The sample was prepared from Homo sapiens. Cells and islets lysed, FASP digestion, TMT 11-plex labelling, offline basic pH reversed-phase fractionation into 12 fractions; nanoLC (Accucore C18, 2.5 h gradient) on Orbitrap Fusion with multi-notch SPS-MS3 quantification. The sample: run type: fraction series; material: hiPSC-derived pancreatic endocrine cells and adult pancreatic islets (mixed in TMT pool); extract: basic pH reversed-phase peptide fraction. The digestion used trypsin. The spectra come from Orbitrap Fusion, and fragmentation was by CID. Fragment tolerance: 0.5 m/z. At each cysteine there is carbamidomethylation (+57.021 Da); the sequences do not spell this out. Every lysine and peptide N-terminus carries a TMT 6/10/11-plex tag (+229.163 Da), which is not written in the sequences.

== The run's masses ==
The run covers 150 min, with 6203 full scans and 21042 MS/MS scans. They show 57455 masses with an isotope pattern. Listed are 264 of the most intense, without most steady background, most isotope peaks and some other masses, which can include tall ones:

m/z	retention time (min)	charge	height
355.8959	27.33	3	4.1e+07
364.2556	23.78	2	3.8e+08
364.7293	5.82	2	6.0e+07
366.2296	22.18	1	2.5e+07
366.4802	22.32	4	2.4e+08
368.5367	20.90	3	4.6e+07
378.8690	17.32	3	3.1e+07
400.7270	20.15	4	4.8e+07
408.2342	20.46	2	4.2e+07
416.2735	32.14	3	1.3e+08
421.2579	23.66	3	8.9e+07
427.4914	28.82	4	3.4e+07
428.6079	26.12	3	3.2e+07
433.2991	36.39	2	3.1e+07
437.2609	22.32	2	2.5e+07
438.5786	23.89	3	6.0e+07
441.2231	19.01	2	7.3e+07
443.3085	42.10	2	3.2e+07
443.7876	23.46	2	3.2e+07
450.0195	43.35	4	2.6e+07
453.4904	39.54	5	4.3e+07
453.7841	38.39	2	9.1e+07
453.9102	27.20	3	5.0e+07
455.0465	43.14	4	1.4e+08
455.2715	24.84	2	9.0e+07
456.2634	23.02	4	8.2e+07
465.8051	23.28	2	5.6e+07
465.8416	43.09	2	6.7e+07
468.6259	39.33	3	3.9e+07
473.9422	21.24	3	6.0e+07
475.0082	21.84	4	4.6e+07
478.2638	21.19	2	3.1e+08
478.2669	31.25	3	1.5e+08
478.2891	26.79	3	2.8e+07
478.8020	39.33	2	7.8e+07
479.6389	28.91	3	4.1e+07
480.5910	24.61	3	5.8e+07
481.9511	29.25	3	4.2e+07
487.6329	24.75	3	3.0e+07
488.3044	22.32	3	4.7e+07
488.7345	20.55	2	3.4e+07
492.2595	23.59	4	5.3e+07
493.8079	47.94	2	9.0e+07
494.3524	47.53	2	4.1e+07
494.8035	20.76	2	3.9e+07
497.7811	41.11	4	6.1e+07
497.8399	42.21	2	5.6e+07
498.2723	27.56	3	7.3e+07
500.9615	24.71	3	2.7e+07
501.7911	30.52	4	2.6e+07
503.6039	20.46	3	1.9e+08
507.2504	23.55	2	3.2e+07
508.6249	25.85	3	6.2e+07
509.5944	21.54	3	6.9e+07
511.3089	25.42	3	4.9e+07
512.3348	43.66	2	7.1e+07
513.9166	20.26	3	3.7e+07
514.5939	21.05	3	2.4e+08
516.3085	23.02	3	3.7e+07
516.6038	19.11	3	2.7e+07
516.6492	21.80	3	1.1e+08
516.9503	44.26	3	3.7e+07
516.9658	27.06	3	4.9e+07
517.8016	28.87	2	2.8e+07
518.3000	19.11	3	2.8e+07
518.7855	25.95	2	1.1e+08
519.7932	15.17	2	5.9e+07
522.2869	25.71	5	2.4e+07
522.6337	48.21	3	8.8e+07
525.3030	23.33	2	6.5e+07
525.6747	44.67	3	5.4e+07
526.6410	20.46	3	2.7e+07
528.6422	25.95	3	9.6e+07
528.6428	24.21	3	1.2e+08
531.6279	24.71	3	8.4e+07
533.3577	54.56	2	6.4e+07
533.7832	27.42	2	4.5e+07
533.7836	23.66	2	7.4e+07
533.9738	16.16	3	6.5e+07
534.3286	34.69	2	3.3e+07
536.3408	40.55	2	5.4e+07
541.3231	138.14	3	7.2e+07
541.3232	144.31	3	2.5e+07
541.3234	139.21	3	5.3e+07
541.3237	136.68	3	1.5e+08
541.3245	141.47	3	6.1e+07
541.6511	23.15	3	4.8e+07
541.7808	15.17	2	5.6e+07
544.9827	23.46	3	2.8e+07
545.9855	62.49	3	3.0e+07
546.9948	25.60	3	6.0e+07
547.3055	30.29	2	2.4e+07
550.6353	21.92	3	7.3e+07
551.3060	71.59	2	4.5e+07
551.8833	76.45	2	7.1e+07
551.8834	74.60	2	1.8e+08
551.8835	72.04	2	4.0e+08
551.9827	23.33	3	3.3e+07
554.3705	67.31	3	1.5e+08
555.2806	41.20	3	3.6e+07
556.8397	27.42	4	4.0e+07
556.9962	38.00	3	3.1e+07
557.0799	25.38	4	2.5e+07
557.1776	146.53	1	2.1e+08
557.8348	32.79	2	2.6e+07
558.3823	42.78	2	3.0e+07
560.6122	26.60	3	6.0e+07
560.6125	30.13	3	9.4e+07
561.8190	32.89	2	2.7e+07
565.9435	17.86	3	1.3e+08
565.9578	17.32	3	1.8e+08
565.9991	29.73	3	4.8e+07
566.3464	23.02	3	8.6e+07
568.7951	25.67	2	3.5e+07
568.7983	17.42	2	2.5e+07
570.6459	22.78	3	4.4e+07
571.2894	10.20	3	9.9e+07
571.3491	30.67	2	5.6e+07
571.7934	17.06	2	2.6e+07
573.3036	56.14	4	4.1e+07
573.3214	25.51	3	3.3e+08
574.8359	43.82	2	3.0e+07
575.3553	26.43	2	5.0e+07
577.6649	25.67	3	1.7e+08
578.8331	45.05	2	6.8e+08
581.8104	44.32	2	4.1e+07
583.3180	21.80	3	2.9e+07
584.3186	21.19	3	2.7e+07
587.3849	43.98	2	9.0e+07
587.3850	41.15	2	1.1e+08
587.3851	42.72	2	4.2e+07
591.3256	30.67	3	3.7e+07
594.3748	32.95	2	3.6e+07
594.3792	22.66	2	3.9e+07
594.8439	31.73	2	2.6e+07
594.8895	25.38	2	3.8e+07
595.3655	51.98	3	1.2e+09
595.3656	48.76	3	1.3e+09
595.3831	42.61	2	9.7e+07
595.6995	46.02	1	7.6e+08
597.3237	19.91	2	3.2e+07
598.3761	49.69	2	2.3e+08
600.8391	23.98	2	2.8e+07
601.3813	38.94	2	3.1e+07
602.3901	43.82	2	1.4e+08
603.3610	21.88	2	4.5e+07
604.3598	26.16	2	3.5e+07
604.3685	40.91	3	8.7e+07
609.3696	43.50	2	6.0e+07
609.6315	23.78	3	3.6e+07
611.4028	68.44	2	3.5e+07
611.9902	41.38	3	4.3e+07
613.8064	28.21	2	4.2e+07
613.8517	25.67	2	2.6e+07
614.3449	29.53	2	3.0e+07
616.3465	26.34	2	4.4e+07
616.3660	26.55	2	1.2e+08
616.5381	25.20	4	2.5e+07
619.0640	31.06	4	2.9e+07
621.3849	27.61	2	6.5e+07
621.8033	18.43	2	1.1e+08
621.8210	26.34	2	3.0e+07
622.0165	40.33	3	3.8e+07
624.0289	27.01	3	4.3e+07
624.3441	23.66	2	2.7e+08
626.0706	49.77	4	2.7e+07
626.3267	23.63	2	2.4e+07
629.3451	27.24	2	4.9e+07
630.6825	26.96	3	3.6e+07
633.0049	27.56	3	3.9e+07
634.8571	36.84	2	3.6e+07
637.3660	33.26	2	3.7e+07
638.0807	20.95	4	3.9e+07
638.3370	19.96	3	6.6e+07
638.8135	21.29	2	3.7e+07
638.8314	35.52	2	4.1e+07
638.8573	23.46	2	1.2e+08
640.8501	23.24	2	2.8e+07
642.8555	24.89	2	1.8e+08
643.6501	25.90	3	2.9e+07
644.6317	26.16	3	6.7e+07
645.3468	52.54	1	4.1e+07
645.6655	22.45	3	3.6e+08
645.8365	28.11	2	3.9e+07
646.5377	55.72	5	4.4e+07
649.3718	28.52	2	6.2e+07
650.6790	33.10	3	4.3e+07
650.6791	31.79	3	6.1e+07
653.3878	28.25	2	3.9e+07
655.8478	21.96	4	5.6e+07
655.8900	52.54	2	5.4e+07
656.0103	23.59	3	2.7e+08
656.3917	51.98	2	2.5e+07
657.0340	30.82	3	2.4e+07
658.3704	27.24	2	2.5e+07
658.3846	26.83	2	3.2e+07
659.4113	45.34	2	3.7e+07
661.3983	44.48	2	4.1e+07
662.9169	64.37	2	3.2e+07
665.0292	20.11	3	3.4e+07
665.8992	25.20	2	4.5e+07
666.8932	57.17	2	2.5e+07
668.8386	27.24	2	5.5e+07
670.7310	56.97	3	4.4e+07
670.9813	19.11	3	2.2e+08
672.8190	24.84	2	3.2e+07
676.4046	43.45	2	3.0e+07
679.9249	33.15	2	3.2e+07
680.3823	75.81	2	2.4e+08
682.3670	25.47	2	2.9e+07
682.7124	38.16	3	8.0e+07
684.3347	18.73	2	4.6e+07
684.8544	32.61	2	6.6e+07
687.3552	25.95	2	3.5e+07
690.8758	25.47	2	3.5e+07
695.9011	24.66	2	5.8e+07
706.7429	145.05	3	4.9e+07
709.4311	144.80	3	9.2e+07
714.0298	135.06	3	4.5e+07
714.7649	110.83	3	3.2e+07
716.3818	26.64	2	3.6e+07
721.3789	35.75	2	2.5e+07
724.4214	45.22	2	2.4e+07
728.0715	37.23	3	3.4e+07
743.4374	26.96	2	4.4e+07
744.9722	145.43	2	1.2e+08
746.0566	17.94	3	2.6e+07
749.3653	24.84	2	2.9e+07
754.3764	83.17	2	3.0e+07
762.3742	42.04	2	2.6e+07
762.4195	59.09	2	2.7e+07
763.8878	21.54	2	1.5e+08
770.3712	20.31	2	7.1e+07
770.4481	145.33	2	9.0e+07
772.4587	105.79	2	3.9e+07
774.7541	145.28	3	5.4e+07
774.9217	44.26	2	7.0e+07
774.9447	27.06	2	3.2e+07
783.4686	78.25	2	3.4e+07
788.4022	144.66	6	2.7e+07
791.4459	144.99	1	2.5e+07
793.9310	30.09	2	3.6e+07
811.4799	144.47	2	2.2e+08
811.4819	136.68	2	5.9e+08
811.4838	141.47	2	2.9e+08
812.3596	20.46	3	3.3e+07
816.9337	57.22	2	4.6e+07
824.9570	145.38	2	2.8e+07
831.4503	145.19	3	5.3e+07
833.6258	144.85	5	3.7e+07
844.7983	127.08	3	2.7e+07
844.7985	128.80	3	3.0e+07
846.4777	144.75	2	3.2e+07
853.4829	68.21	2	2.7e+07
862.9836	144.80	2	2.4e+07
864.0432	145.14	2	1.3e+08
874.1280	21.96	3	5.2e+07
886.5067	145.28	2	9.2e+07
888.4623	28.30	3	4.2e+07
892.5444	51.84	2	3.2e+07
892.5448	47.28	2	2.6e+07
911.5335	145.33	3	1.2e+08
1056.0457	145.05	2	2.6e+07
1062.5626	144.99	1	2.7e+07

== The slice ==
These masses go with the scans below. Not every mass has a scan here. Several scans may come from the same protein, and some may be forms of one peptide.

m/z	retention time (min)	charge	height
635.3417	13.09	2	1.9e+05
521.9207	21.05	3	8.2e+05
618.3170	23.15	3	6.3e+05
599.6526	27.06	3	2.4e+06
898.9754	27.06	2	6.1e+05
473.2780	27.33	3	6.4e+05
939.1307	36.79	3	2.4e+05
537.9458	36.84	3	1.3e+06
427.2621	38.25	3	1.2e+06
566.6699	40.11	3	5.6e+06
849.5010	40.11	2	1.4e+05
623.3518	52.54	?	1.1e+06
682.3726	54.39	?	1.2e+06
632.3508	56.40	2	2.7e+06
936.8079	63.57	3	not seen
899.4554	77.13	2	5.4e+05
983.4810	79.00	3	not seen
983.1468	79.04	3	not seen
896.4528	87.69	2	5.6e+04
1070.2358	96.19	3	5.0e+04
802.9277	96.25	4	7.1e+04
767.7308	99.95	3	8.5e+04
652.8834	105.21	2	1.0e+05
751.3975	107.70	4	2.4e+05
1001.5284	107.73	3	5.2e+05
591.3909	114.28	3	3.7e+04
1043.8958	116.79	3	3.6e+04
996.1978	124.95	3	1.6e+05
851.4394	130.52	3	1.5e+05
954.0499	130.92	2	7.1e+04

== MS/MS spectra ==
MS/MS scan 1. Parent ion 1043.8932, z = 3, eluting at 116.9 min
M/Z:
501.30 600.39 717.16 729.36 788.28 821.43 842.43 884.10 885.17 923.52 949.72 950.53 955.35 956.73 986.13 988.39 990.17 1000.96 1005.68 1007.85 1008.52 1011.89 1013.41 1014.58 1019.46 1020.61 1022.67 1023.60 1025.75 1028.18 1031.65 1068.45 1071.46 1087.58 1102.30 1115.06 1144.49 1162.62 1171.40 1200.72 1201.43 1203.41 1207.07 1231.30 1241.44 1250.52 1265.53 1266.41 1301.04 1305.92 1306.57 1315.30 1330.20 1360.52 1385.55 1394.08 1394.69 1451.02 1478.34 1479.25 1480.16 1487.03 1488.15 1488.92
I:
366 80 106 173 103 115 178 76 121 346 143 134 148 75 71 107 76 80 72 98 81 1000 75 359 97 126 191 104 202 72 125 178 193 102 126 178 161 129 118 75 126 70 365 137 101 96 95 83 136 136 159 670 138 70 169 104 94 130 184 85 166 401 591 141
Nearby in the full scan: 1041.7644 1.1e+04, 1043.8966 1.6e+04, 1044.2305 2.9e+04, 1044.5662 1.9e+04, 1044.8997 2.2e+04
Interpreted peaks: 501.30: y(4), 717.16: y(6) +SE, 788.28: y(7) +A, 988.39: y(9) +SL, 1102.30: y(10) +N, 1360.52: y(12) +EE, 923.52: y(14)(2+) +KQ, 1031.65: y(16)(2+) +SE, 1144.49: y(18)(2+) +LL, 1201.43: y(19)(2+) +I, 1265.53: y(20)(2+) +E, 1330.20: y(21)(2+) +E, 1394.08: y(22)(2+) +Q, 600.39: b(3) +LQE, 729.36: b(4) +E, 842.43: b(5) +I, 955.35: b(6) +L, 1068.45: b(7) +L, 821.43: b(10)(2+) +SEK, 1014.58: b(13)(2+) +QEE, 1071.46: b(14)(2+) +N, 1115.06: b(15)(2+) +S, 1207.07: b(17)(2+) +LA, 1250.52: b(18)(2+) +S, 1315.30: b(19)(2+) +E, 1478.34: b(22)(2+) +PQT, 1005.68: b(13)-H2O(2+), 1162.62: b(16)-H2O(2+)
Hits: {"LQEEILLSEKQEENSLASEPQTR": "confident"}
From: Chromatin remodeling regulator CECR2 (CECR2, Q9BXF3)

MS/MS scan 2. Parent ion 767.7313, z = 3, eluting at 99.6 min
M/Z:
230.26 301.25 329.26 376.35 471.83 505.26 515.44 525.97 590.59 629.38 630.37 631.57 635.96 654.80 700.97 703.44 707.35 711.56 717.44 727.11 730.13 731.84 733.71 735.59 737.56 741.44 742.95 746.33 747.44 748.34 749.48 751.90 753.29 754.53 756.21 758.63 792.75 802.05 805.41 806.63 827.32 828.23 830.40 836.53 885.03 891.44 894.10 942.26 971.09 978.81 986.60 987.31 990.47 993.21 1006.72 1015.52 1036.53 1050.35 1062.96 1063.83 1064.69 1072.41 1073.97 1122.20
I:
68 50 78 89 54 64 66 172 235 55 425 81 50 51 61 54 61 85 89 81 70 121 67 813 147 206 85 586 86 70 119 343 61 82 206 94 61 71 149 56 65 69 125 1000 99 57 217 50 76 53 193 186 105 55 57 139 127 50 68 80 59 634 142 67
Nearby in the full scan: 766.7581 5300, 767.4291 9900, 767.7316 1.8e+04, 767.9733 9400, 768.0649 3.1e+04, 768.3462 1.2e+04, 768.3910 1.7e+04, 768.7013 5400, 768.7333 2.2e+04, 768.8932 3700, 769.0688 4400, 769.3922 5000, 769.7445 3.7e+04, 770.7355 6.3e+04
Interpreted peaks: 629.38: y(3) +KPR, 525.97: y(6)(2+) +NCF, 590.59: y(7)(2+) +E, 654.80: y(8)(2+) +E, 836.53: y(11)(2+) +SIY, 894.10: y(12)(2+) +N(deam), 987.31: y(13)(2+) +W, 329.26: b(1) +V, 515.44: b(2) +W, 630.37: b(3) +N(deam), 717.44: b(4) +S, 830.40: b(5) +I, 1015.52: b(12)(2+), 758.63: y(4)-H2O, 885.03: y(12)-H2O(2+), 754.53: b(10)-H2O(2+), 301.25: a(1), 631.57: b(3)+i
Hits: {"VWN(deam)SIYEENCFKPR": "confident"}
From: ERO1-like protein beta (ERO1B, Q86YB8)

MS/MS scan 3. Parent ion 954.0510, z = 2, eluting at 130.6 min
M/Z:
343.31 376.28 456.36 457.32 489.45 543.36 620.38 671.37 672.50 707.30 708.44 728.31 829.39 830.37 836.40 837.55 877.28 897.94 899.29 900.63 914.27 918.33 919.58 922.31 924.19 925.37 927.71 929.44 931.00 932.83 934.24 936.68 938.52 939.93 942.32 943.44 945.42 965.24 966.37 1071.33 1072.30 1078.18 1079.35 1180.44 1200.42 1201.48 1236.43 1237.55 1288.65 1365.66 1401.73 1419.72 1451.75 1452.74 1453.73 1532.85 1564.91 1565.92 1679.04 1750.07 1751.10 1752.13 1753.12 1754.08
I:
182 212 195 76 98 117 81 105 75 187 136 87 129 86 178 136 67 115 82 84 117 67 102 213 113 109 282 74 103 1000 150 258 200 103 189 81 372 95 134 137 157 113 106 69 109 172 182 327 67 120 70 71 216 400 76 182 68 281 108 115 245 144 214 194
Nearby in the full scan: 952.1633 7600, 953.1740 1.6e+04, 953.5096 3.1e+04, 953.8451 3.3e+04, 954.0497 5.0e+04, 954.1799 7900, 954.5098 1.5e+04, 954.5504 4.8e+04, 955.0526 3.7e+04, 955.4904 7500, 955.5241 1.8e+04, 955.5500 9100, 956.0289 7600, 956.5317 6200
Interpreted peaks: 376.28: y(1) +K, 489.45: y(2) +L, 620.38: y(3) +M, 707.30: y(4) +S, 836.40: y(5) +E, 965.24: y(6) +E, 1236.43: y(9) +GTI, 1451.75: y(11) +SQ, 1564.91: y(12) +I, 343.31: b(1) +L, 456.36: b(2) +I, 543.36: b(3) +S, 671.37: b(4) +Q, 728.31: b(5) +G, 829.39: b(6) +T, 1401.73: b(11)-NH3, 945.42: parent-H2O(2+), 457.32: b(2)+i, 830.37: b(6)+i
Hits: {"LISQGTIEESMLK": "confident"}
From: SWI/SNF-related matrix-associated actin-dependent regulator of chromatin subfamily A containing DEAD/H box 1 (SMARCAD1, Q9H4L7)

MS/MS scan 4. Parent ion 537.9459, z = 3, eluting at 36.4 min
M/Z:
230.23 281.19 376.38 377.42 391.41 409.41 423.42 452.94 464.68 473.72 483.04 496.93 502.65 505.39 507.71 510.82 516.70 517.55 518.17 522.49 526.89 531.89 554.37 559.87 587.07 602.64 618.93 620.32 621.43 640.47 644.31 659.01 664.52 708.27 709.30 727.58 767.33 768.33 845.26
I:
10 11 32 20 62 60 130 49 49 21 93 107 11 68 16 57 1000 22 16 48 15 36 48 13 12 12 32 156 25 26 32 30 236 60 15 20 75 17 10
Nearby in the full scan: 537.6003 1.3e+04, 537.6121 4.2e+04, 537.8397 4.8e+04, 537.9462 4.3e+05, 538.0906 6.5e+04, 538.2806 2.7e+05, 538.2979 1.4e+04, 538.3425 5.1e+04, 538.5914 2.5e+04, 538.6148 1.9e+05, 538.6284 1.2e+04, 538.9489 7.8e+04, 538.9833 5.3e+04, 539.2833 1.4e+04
Interpreted peaks: 376.38: y(1) +K, 505.39: y(2) +E, 620.32: y(3) +D, 767.33: y(4) +F, 452.94: y(5)(2+) +H, 708.27: b(4), 423.42: b(5)(2+) +H, 496.93: b(6)(2+) +F, 554.37: b(7)(2+) +D, 618.93: b(8)(2+) +E, 621.43: y(3)+i, 709.30: b(4)+i, 768.33: y(4)+i
Hits: {"SFPM(ox)HFDEK": "confident"}
From: ERO1-like protein beta (ERO1B, Q86YB8)

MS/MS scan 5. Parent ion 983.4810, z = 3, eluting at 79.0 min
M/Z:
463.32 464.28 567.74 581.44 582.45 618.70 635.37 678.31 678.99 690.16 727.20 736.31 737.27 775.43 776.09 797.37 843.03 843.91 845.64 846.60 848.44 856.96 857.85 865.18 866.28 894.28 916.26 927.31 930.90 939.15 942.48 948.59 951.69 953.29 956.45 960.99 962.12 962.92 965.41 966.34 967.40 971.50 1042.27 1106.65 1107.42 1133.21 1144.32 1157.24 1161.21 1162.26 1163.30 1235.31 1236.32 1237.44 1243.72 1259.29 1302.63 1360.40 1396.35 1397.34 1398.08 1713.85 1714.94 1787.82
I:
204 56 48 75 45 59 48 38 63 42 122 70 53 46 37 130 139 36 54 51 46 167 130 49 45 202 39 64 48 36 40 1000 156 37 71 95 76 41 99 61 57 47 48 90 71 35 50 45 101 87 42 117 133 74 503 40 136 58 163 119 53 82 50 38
Interpreted peaks: none made
Hits: no reliable match

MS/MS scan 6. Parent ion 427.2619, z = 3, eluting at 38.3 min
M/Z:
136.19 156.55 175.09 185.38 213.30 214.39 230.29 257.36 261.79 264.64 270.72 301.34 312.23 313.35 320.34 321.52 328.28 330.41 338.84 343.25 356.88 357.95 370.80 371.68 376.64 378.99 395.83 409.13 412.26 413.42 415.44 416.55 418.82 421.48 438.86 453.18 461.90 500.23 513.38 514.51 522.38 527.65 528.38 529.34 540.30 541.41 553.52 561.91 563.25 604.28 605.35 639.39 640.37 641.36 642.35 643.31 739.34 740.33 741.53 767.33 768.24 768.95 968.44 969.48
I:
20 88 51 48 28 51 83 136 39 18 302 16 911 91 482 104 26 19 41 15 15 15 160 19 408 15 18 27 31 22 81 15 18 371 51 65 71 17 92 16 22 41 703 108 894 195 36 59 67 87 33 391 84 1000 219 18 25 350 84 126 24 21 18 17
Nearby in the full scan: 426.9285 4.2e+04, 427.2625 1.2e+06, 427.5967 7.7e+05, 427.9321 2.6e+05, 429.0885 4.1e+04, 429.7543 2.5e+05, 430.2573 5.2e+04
Interpreted peaks: 175.09: y(1) +R, 312.23: y(2) +H, 156.55: y(2)(2+), 540.30: y(4) +ID, 270.72: y(4)(2+), 639.39: y(5) +V, 320.34: y(5)(2+), 376.64: y(6)(2+) +L, 461.90: y(8)(2+) +GL, 528.38: b(4), 641.36: b(5) +L, 370.80: b(6)(2+) +V, 553.52: b(9)(2+) +IDH, 409.13: y(3)-H2O, 522.38: y(4)-H2O, 421.48: parent-H2O(3+), 529.34: b(4)+i, 541.41: y(4)+i, 640.37: y(5)+i, 642.35: b(5)+i
Hits: {"AGGLLVIDHR": "confident"}
From: Glycine N-methyltransferase (GNMT, Q14749)

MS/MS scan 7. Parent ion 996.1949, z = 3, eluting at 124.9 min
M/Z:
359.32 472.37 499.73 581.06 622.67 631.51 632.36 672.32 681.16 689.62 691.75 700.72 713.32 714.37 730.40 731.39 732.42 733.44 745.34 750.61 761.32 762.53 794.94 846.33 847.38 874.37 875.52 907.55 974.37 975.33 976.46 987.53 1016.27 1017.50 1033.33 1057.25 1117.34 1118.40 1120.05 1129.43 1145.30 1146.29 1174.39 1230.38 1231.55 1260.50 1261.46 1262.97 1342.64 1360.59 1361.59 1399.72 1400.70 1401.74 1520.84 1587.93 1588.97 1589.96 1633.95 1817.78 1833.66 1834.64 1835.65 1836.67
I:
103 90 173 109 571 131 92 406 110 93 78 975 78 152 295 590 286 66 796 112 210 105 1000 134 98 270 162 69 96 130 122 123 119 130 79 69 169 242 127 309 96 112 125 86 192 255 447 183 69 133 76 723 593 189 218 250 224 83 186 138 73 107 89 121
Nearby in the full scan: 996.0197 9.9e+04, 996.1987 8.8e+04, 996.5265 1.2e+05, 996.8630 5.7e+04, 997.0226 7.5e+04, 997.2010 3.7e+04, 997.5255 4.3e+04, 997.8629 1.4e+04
Interpreted peaks: 730.40: y(5), 874.37: y(7) +GS, 1117.34: y(9) +QD, 1174.39: y(10) +G, 1399.72: y(13) +PGA, 700.72: y(13)(2+), 499.73: b(7)(2+), 581.06: b(8)(2+) +Y, 1261.46: b(9) +T, 631.51: b(9)(2+), 1360.59: b(10) +V, 681.16: b(10)(2+), 745.34: b(11)(2+) +Q, 1587.93: b(12) +V, 1057.25: b(18)(2+), 1129.43: b(20)(2+) +GS, 1262.97: b(23)(2+) +PGL, 713.32: y(5)-NH3, 1342.64: b(10)-H2O, 1120.05: b(20)-H2O(2+), 875.52: y(7)+i, 1361.59: b(10)+i, 1400.70: y(13)+i, 1588.97: b(12)+i
Hits: {"AHMVTLDYTVQVPGAGQDGSPGLSK": "probable"}
From: Glycine N-methyltransferase (GNMT, Q14749)

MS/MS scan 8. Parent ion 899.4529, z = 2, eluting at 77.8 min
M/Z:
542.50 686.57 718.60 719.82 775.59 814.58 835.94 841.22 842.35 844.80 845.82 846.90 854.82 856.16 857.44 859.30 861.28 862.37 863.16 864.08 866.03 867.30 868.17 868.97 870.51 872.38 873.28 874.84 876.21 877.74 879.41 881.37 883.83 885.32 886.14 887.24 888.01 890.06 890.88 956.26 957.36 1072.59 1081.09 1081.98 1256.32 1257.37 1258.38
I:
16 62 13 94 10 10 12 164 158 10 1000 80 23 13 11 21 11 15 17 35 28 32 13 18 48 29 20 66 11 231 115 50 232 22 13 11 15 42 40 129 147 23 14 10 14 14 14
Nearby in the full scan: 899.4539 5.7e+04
Interpreted peaks: none made
Hits: no confident match

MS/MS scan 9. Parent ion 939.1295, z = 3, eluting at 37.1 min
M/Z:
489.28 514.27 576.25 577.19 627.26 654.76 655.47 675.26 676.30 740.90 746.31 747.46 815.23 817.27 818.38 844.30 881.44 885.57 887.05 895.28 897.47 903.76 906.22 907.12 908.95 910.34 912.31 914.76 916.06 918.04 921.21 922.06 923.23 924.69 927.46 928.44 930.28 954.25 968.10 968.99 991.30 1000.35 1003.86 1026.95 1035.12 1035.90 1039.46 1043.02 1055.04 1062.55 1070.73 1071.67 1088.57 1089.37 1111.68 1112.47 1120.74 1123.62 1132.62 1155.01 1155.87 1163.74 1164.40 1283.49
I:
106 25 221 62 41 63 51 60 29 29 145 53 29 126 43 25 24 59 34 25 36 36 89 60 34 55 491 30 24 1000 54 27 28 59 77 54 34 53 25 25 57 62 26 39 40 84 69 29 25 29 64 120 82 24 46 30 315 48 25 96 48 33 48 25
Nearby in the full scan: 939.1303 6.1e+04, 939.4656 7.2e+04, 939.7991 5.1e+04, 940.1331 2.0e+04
Interpreted peaks: 489.28: y(4), 576.25: y(5) +S, 675.26: y(6) +V, 746.31: y(7) +A, 817.27: y(8) +A, 514.27: b(3) +GQV, 627.26: b(4) +L, 1035.90: b(17)(2+), 1120.74: b(19)(2+) +AV, 1155.01: b(20)-H2O(2+), 577.19: y(5)+i, 676.30: y(6)+i, 747.46: y(7)+i, 818.38: y(8)+i
Hits: {"GQVLSTINTNQM(ox)NNTHAAVSPCGR": "confident"}
From: Transducin beta-like protein 2 (TBL2, Q9Y4P3)

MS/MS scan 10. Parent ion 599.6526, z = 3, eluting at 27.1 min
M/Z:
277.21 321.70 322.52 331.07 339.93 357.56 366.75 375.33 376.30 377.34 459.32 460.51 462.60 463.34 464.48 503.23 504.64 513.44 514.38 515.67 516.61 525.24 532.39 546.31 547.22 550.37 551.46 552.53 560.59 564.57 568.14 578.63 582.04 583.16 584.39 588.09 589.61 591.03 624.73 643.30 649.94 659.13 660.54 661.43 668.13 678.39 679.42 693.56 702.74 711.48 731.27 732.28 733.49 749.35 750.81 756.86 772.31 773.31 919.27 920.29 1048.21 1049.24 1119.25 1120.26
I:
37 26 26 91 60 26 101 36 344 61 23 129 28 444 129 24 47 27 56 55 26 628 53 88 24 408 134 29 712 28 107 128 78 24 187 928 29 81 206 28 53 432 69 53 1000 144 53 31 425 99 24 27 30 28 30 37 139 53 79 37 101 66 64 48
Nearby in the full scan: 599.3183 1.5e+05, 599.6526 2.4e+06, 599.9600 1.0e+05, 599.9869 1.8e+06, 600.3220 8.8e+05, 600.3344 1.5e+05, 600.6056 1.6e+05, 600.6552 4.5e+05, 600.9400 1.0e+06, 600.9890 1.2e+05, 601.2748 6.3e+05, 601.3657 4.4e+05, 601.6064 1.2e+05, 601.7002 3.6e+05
Interpreted peaks: 376.30: y(1) +K, 463.34: y(2) +S, 550.37: y(3) +S, 678.39: y(4) +Q, 749.35: y(5) +A, 513.44: y(7)(2+) +FE, 331.07: b(1) +T, 459.32: b(2) +Q, 546.31: b(3) +S, 643.30: b(4) +P, 772.31: b(5) +E, 460.51: b(6)(2+) +F, 525.24: b(7)(2+) +E, 560.59: b(8)(2+) +A, 624.73: b(9)(2+) +Q, 668.13: b(10)(2+) +S, 711.48: b(11)(2+) +S, 532.39: y(3)-H2O, 659.13: b(10)-H2O(2+), 377.34: y(1)+i, 464.48: y(2)+i, 547.22: b(3)+i, 551.46: y(3)+i, 679.42: y(4)+i, 773.31: b(5)+i
Hits: {"TQSPEFEAQSSK": "confident"}
From: Zinc finger protein 768 (ZNF768, Q9H5H4)

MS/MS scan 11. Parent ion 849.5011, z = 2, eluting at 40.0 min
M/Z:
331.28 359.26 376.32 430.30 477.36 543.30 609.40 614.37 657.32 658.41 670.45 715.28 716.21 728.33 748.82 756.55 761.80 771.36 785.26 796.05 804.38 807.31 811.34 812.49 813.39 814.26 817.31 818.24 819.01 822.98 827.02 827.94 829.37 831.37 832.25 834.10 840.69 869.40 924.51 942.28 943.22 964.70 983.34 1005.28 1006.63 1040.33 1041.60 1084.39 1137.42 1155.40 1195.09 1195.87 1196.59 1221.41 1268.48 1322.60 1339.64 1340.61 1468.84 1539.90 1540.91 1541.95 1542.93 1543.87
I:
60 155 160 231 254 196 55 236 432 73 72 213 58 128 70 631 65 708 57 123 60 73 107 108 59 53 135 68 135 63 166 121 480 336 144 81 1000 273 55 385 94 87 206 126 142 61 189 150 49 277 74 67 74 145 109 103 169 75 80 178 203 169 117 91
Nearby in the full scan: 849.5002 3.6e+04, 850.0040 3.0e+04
Interpreted peaks: 376.32: y(1) +K, 477.36: y(2) +T, 614.37: y(3) +H, 715.28: y(4) +T, 829.37: y(5) +N, 942.28: y(6) +I, 1041.60: y(7) +V, 1155.40: y(8) +N, 1268.48: y(9) +L, 1339.64: y(10) +A, 670.45: y(10)(2+), 430.30: b(2) +EA, 543.30: b(3) +L, 657.32: b(4) +N, 756.55: b(5) +V, 869.40: b(6) +I, 983.34: b(7) +N, 1084.39: b(8) +T, 1221.41: b(9) +H, 1322.60: b(10) +T, 811.34: y(5)-H2O, 924.51: y(6)-H2O, 1137.42: y(8)-H2O, 331.28: a(1), 728.33: a(5), 359.26: b(1) or y(1)-NH3, 840.69: parent-H2O(2+), 658.41: b(4)+i, 716.21: y(4)+i, 943.22: y(6)+i, 1340.61: y(10)+i
Hits: {"EALNVINTHTK": "confident"}
From: Signal recognition particle subunit SRP72 (SRP72, O76094)

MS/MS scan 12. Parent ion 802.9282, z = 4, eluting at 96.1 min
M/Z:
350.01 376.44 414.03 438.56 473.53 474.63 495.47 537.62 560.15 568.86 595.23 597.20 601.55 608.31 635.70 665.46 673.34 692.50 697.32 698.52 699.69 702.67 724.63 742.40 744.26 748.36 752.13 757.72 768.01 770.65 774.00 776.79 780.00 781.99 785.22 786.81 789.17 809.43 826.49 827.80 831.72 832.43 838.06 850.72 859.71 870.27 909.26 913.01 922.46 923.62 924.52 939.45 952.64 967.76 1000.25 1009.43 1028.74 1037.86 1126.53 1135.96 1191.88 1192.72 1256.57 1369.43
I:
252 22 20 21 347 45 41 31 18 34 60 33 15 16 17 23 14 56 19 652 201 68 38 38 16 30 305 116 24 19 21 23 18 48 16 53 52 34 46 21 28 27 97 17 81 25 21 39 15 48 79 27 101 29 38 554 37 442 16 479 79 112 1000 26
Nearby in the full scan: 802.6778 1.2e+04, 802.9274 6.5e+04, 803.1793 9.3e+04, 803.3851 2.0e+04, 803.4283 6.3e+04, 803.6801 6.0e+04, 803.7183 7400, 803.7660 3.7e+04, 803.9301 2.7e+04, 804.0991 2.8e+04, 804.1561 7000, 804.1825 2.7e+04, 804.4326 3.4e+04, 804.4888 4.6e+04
Interpreted peaks: 376.44: y(1) +K, 473.53: y(2) +P, 698.52: y(4) +PQ, 350.01: y(4)(2+), 826.49: y(5) +Q, 1192.72: y(9), 967.76: y(16)(2+), 752.13: b(11)(2+), 859.71: b(13)(2+) +SQ, 952.64: b(15)(2+) +EG, 1009.43: b(16)(2+) +L, 1037.86: b(17)(2+) +G, 1256.57: b(21)(2+), 1135.96: y(8) or b(19)(2+), 474.63: y(2)+i, 699.69: y(4)+i
Hits: {"TREDNDLDSQVSQEGLGPVLQPQPK": "confident"}
From: HCLS1-associated protein X-1 (HAX1, O00165)

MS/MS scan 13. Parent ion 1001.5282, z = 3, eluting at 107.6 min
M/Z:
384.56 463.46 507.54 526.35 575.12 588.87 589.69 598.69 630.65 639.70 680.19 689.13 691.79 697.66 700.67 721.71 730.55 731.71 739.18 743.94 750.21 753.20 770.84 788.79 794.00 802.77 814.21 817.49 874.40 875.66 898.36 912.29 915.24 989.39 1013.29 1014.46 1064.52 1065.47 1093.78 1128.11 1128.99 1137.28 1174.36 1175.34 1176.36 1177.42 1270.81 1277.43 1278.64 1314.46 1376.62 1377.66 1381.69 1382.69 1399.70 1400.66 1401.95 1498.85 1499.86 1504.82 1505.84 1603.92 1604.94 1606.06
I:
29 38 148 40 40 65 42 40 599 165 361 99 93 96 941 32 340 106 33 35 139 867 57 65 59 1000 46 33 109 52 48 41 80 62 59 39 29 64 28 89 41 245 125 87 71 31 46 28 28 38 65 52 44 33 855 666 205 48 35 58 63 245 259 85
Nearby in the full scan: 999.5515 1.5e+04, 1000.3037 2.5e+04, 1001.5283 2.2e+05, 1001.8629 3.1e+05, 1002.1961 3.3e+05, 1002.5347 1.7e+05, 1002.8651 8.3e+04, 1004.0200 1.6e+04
Compared with scan 7, the neutral mass is about 16.00 Da heavier. The peaks in common include scan 7's y(5), y(7), y(10), y(13) and y(13)(2+). Shifted by that mass, divided by the ion's charge: that scan's b(7)(2+) to 507.54, b(8)(2+) to 588.87, b(9) to 1277.43, b(9)(2+) to 639.70, b(10) to 1376.62.
Interpreted peaks: 463.46: y(2) +SK, 730.55: y(5) +PGL, 817.49: y(6) +S, 874.40: y(7) +G, 989.39: y(8) +D, 1174.36: y(10) +GQ, 1399.70: y(13) +PGA, 700.67: y(13)(2+), 1498.85: y(14) +V, 750.21: y(14)(2+), 814.21: y(15)(2+) +Q, 898.36: b(6), 507.54: b(7)(2+) +D, 588.87: b(8)(2+) +Y, 1277.43: b(9) +T, 639.70: b(9)(2+), 1376.62: b(10) +V, 689.13: b(10)(2+), 1504.82: b(11) +Q, 753.20: b(11)(2+), 1603.92: b(12) +V, 802.77: b(12)(2+), 915.24: b(15)(2+) +PGA, 1093.78: b(19)(2+), 1137.28: b(20)(2+) +S, 1270.81: b(23)(2+) +PGL, 1314.46: b(24)(2+) +S, 1381.69: y(13)-H2O, 1128.11: b(20)-H2O(2+), 691.79: y(13)-NH3(2+) or y(13)-H2O(2+), 731.71: y(5)+i, 1175.34: y(10)+i, 1377.66: b(10)+i, 1400.66: y(13)+i, 1499.86: y(14)+i, 1505.84: b(11)+i, 1604.94: b(12)+i
Hits: {"AHM(ox)VTLDYTVQVPGAGQDGSPGLSK": "confident"}
From: Glycine N-methyltransferase (GNMT, Q14749)

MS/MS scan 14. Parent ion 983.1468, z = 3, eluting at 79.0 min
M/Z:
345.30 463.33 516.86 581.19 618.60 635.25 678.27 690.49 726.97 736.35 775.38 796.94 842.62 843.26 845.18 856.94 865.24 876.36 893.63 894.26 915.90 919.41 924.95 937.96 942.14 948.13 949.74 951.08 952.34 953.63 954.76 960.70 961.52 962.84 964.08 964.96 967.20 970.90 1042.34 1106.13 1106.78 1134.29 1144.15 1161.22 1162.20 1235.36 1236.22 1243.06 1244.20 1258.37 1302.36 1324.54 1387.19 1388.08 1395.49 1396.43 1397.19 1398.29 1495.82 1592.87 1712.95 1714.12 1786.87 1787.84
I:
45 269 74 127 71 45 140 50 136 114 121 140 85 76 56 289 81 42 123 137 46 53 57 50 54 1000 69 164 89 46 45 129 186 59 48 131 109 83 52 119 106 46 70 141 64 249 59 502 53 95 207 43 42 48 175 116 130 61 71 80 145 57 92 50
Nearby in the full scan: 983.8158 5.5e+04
Interpreted peaks: 463.33: y(2) +SK, 635.25: y(4) +GD, 736.35: y(5) +T, 865.24: y(6) +E, 1235.36: y(9) +PCI, 1495.82: y(11) +PY, 1592.87: y(12) +P, 796.94: y(12)(2+), 1786.87: y(14) +PP, 894.26: y(14)(2+), 1302.36: y(21)(2+), 345.30: b(1) +D, 690.49: b(5), 876.36: b(6) +W, 516.86: b(7)(2+) +R, 581.19: b(8)(2+) +E, 678.27: b(10)(2+) +PP, 726.97: b(11)(2+) +P, 775.38: b(12)(2+) +P, 1712.95: b(13) +Y, 856.94: b(13)(2+), 1042.34: b(16)(2+) +PCI, 1106.78: b(17)(2+) +E, 1243.06: b(20)(2+) +TGD, 961.52: y(7)-NH3, 1258.37: b(9) or y(20)(2+), 1236.22: y(9)+i, 1714.12: b(13)+i, 1787.84: y(14)+i
Hits: {"DSSGNWREPPPPYPCIETGDSK": "confident"}
From: Protein N-terminal glutamine amidohydrolase (NTAQ1, Q96HA8)

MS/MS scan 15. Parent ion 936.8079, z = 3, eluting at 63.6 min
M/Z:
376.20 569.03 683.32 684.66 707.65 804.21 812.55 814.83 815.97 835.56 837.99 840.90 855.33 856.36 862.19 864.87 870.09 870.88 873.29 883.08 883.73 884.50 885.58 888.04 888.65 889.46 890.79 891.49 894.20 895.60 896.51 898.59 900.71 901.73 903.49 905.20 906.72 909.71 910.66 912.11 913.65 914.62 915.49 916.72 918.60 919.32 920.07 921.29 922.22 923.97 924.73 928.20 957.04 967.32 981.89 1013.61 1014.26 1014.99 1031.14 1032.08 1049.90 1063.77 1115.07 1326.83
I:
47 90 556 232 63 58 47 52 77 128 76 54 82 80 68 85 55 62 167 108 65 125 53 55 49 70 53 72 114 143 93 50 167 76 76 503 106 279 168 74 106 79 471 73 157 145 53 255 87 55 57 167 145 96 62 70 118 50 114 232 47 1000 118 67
Interpreted peaks: 683.32: y(6), 967.32: y(9) +ANV, 569.03: b(6)(2+), 864.87: b(11)(2+), 957.04: b(13)(2+) +LA, 1014.26: b(14)(2+) +N, 1063.77: b(15)(2+) +V, 835.56: a(3)
Hits: {"KEM(ox)SADVVCM(ox)SLANVPPGEQR": "probable"}
From: Splicing factor 3B subunit 3 (SF3B3, Q15393)

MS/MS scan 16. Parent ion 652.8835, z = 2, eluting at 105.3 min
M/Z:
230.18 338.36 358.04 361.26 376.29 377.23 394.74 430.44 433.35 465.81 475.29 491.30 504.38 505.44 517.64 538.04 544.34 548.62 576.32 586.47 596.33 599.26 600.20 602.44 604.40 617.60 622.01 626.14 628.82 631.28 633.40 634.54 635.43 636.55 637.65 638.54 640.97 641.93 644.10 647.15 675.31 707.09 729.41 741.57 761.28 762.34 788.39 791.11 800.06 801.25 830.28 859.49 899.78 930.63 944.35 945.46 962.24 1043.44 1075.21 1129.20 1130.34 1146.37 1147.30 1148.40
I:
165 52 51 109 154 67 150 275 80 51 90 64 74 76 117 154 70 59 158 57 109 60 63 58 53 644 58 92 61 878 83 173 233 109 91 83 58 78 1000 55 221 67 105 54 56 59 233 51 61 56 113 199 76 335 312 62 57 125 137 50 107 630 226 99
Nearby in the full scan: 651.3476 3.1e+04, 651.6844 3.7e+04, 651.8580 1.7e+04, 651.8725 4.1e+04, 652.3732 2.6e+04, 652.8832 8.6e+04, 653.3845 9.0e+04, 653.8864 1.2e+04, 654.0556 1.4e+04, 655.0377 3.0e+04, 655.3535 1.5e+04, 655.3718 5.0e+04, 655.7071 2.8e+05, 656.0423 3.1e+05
Interpreted peaks: 729.41: y(7), 830.28: y(8) +T, 944.35: y(9) +N, 361.26: b(1) +M, 475.29: b(2) +N, 576.32: b(3) +T, 675.31: b(4) +V, 788.39: b(5) +I, 859.49: b(6) +A, 930.63: b(7) +A, 1043.44: b(8) +L, 644.10: parent-H2O(2+), 945.46: y(9)+i
Hits: {"MNTVIAALSR": "confident"}
From: Corticosteroid-binding globulin (SERPINA6, P08185)

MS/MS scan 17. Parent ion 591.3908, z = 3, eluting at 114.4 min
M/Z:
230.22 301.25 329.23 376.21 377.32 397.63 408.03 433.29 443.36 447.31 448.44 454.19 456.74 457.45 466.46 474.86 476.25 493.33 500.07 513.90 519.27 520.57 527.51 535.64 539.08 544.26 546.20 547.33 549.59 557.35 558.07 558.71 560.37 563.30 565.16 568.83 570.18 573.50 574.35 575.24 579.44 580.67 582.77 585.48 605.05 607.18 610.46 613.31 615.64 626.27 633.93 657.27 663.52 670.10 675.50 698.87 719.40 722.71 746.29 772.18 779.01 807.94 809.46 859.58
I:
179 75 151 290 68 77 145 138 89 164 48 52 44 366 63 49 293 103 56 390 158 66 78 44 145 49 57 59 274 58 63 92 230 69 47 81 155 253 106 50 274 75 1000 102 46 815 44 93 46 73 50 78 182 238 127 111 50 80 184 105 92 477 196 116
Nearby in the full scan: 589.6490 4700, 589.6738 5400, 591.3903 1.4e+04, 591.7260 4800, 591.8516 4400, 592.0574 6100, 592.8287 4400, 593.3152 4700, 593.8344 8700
Interpreted peaks: 376.21: y(1) +K, 447.31: y(2) +A, 560.37: y(3) +I, 675.50: y(4) +D, 859.58: y(6) +LA, 722.71: y(9)(2+) +KQV, 329.23: b(1) +V, 408.03: b(3)(2+) +KQ, 457.45: b(4)(2+) +V, 513.90: b(5)(2+) +L, 549.59: b(6)(2+) +A, 607.18: b(7)(2+) +D, 663.52: b(8)(2+) +I, 698.87: b(9)(2+) +A, 301.25: a(1), 585.48: parent-H2O(3+), 377.32: y(1)+i, 448.44: y(2)+i
Hits: {"VKQVLADIAK": "confident"}
From: La-related protein 7 (LARP7, Q4G0J3)

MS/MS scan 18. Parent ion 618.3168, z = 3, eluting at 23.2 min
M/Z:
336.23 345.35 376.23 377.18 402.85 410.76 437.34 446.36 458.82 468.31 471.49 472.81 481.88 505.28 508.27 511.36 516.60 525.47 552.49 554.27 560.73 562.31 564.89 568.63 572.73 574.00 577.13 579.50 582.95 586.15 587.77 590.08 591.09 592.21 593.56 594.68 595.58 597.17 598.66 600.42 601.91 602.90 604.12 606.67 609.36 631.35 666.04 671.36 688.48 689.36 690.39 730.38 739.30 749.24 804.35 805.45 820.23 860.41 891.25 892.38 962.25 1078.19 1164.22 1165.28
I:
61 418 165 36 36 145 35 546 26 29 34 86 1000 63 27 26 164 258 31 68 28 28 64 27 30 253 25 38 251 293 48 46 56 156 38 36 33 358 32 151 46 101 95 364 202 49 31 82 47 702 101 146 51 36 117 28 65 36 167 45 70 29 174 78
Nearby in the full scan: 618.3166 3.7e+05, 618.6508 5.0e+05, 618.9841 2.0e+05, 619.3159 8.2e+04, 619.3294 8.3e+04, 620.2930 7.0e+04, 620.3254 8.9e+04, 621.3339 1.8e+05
Interpreted peaks: 376.23: y(1) +K, 505.28: y(2) +E, 592.21: y(3) +S, 689.36: y(4) +P, 345.35: y(4)(2+), 804.35: y(5) +D, 749.24: b(5), 820.23: b(6) +A, 410.76: b(6)(2+), 525.47: b(9)(2+) +AAS, 1164.22: b(10) +D, 582.95: b(10)(2+), 631.35: b(11)(2+) +P, 671.36: y(4)-H2O, 446.36: b(7)(2+) or y(6)(2+), 472.81: b(8)-H2O(2+) or y(7)-H2O(2+), 481.88: y(7)(2+) or b(8)(2+), 891.25: y(6) or b(7), 690.39: y(4)+i, 805.45: y(5)+i, 1165.28: b(10)+i
Hits: {"M(ox)SGVEAAASDPSEK": "confident"}
From: FK506-binding protein 15 (FKBP15, Q5T1M5)

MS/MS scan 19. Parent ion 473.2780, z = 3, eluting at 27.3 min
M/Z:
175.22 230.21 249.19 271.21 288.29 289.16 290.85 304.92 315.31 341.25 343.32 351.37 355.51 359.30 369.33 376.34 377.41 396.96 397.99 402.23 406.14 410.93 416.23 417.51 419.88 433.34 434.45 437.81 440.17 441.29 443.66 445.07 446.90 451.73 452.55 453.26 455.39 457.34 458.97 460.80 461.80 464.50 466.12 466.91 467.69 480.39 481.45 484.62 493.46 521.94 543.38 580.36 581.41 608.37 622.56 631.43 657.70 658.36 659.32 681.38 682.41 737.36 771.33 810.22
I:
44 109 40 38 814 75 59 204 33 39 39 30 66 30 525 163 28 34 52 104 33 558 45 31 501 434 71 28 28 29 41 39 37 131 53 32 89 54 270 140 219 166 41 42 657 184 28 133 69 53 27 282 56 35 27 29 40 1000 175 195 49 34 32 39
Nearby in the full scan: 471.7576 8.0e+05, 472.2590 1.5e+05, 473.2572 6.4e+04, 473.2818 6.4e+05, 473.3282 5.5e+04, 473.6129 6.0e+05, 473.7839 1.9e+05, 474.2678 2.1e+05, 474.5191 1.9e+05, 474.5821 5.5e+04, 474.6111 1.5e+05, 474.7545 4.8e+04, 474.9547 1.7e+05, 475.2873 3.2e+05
Interpreted peaks: 376.34: y(1) +K, 433.34: y(2) +G, 580.36: y(3) +F, 681.38: y(4) +T, 341.25: y(4)(2+), 343.32: b(1) +I, 480.39: b(2) +H, 608.37: b(3) +Q, 304.92: b(3)(2+), 737.36: b(4) +E, 369.33: b(4)(2+), 419.88: b(5)(2+) +T, 521.94: b(7)(2+) +FG, 460.80: y(6)-H2O(2+), 410.93: b(5)-H2O(2+), 315.31: a(1), 467.69: parent-H2O(3+), 377.41: y(1)+i, 434.45: y(2)+i, 481.45: b(2)+i, 581.41: y(3)+i, 682.41: y(4)+i
Hits: {"IHQETFGK": "confident"}
From: Splicing factor 3B subunit 3 (SF3B3, Q15393)

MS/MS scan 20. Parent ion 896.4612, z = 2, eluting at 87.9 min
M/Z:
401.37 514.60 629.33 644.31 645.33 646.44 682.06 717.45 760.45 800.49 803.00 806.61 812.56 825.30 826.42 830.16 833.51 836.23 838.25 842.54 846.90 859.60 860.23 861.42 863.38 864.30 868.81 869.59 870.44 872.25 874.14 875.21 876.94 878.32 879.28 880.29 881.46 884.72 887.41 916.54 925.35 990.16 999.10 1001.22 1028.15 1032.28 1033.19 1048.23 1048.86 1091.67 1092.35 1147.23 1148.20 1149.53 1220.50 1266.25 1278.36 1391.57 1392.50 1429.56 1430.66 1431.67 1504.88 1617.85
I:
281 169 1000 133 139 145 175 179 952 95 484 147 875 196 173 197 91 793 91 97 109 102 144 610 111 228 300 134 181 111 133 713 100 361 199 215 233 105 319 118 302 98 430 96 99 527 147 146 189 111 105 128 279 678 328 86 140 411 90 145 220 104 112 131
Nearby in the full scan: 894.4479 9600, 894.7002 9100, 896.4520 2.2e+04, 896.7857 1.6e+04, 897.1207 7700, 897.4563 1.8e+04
Interpreted peaks: 644.31: y(5), 1032.28: y(9), 1278.36: y(11) +MD, 645.33: b(4), 760.45: b(5) +D, 861.42: b(6) +T, 1617.85: b(13), 833.51: a(6), 401.37: y(3) or b(2), 1391.57: y(12) or b(11), 887.41: parent-H2O(2+), 1033.19: y(9)+i
Hits: {"GNLMDTSAEQDLIR": "confident"}
From: BBSome complex member BBS2 (BBS2, Q9BXC9)

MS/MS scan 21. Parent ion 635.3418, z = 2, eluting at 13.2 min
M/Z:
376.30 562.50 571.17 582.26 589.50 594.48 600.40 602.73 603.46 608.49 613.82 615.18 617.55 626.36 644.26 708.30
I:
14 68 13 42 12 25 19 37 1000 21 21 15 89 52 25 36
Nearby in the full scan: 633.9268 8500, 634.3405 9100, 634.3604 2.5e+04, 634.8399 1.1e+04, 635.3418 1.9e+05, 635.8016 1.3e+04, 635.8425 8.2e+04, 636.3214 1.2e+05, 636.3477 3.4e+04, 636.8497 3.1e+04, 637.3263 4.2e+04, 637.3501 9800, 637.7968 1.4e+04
Interpreted peaks: 376.30: y(1) +K, 562.50: y(3) +SV, 708.30: b(4), 626.36: parent-H2O(2+)
Hits: {"ESM(ox)DSVK": "probable"}
From: Sulfhydryl oxidase 2 (QSOX2, Q6ZRP7)

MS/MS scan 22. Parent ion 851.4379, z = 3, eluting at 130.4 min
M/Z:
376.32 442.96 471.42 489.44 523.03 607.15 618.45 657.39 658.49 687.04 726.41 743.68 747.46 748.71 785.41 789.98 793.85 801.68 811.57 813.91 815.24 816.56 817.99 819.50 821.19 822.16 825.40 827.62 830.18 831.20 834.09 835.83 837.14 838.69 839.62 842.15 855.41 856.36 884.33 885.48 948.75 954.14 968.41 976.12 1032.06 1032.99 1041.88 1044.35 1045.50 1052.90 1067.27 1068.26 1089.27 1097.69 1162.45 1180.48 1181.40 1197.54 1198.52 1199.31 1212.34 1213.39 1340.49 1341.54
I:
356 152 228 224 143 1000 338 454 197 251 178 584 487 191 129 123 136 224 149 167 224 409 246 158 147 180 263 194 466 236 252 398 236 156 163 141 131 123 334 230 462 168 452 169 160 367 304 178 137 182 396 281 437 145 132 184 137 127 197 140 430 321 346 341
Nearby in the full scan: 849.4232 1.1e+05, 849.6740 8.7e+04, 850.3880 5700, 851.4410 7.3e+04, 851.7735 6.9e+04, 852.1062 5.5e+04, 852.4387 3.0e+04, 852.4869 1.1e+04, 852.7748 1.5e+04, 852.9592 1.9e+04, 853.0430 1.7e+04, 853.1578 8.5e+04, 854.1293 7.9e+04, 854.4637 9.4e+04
Interpreted peaks: 376.32: y(1) +K, 489.44: y(2) +I, 618.45: y(3) +E, 747.46: y(4) +E, 884.33: y(5) +H, 1044.35: y(6) +C, 1212.34: y(8) +PA, 607.15: y(8)(2+), 687.04: y(9)(2+) +C, 743.68: y(10)(2+) +L, 948.75: y(14)(2+), 1041.88: y(15)(2+) +W, 657.39: b(3) +LQW, 855.41: b(5) +PT, 1067.27: b(7) +PD, 1180.48: b(8) +L, 1340.49: b(9) +C, 968.41: b(14)(2+), 1089.27: b(16)(2+) +EI, 471.42: b(2) or y(2)-H2O, 658.49: b(3)+i, 885.48: y(5)+i, 1045.50: y(6)+i, 1068.26: b(7)+i, 1181.40: b(8)+i, 1213.39: y(8)+i, 1341.54: b(9)+i
Hits: {"LQWPTPDLCPACHEEIK": "confident"}
From: Sulfhydryl oxidase 2 (QSOX2, Q6ZRP7)

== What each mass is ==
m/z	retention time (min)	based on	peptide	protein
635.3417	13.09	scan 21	ESM(ox)DSVK	QSOX2
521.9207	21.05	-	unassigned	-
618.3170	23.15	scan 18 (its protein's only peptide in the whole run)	M(ox)SGVEAAASDPSEK	FKBP15 (rests on one peptide)
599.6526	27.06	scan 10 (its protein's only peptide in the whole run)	TQSPEFEAQSSK	ZNF768 (rests on one peptide)
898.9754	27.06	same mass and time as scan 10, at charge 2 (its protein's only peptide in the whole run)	TQSPEFEAQSSK	ZNF768 (rests on one peptide)
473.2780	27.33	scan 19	IHQETFGK	SF3B3
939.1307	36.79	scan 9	GQVLSTINTNQM(ox)NNTHAAVSPCGR	TBL2
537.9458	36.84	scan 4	SFPM(ox)HFDEK	ERO1B
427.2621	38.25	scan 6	AGGLLVIDHR	GNMT
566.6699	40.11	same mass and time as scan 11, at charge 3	EALNVINTHTK	SRP72
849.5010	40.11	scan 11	EALNVINTHTK	SRP72
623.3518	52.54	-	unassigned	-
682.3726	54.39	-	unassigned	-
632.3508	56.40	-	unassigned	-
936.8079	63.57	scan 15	KEM(ox)SADVVCM(ox)SLANVPPGEQR	SF3B3
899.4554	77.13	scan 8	unassigned	-
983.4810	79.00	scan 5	unassigned	-
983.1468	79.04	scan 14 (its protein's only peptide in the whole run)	DSSGNWREPPPPYPCIETGDSK	NTAQ1 (rests on one peptide)
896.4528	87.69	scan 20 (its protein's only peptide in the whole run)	GNLMDTSAEQDLIR	BBS2 (rests on one peptide)
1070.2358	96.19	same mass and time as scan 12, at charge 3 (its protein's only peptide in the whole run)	TREDNDLDSQVSQEGLGPVLQPQPK	HAX1 (rests on one peptide)
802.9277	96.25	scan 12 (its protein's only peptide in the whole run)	TREDNDLDSQVSQEGLGPVLQPQPK	HAX1 (rests on one peptide)
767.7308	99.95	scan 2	VWN(deam)SIYEENCFKPR	ERO1B
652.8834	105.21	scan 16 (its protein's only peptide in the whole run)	MNTVIAALSR	SERPINA6 (rests on one peptide)
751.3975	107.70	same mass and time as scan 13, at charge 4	AHM(ox)VTLDYTVQVPGAGQDGSPGLSK	GNMT
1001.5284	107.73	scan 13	AHM(ox)VTLDYTVQVPGAGQDGSPGLSK	GNMT
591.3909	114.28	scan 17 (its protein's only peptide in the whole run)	VKQVLADIAK	LARP7 (rests on one peptide)
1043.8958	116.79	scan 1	LQEEILLSEKQEENSLASEPQTR	CECR2
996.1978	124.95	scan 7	AHMVTLDYTVQVPGAGQDGSPGLSK	GNMT
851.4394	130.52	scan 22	LQWPTPDLCPACHEEIK	QSOX2
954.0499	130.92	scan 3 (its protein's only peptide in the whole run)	LISQGTIEESMLK	SMARCAD1 (rests on one peptide)

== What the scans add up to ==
- Scans 2 and 4: 2 peptides of ERO1-like protein beta (ERO1B, Q86YB8). These scans cover residues 198-211 and 352-360 of its 467 residues.
- Scans 6, 7 and 13: 2 peptides of Glycine N-methyltransferase (GNMT, Q14749). These scans cover residues 169-178 and 216-240 of its 295 residues.
- Scans 15 and 19: 2 peptides of Splicing factor 3B subunit 3 (SF3B3, Q15393). These scans cover residues 102-109 and 581-601 of its 1217 residues.
- Scans 21 and 22: 2 peptides of Sulfhydryl oxidase 2 (QSOX2, Q6ZRP7). These scans cover residues 489-495 and 528-544 of its 698 residues.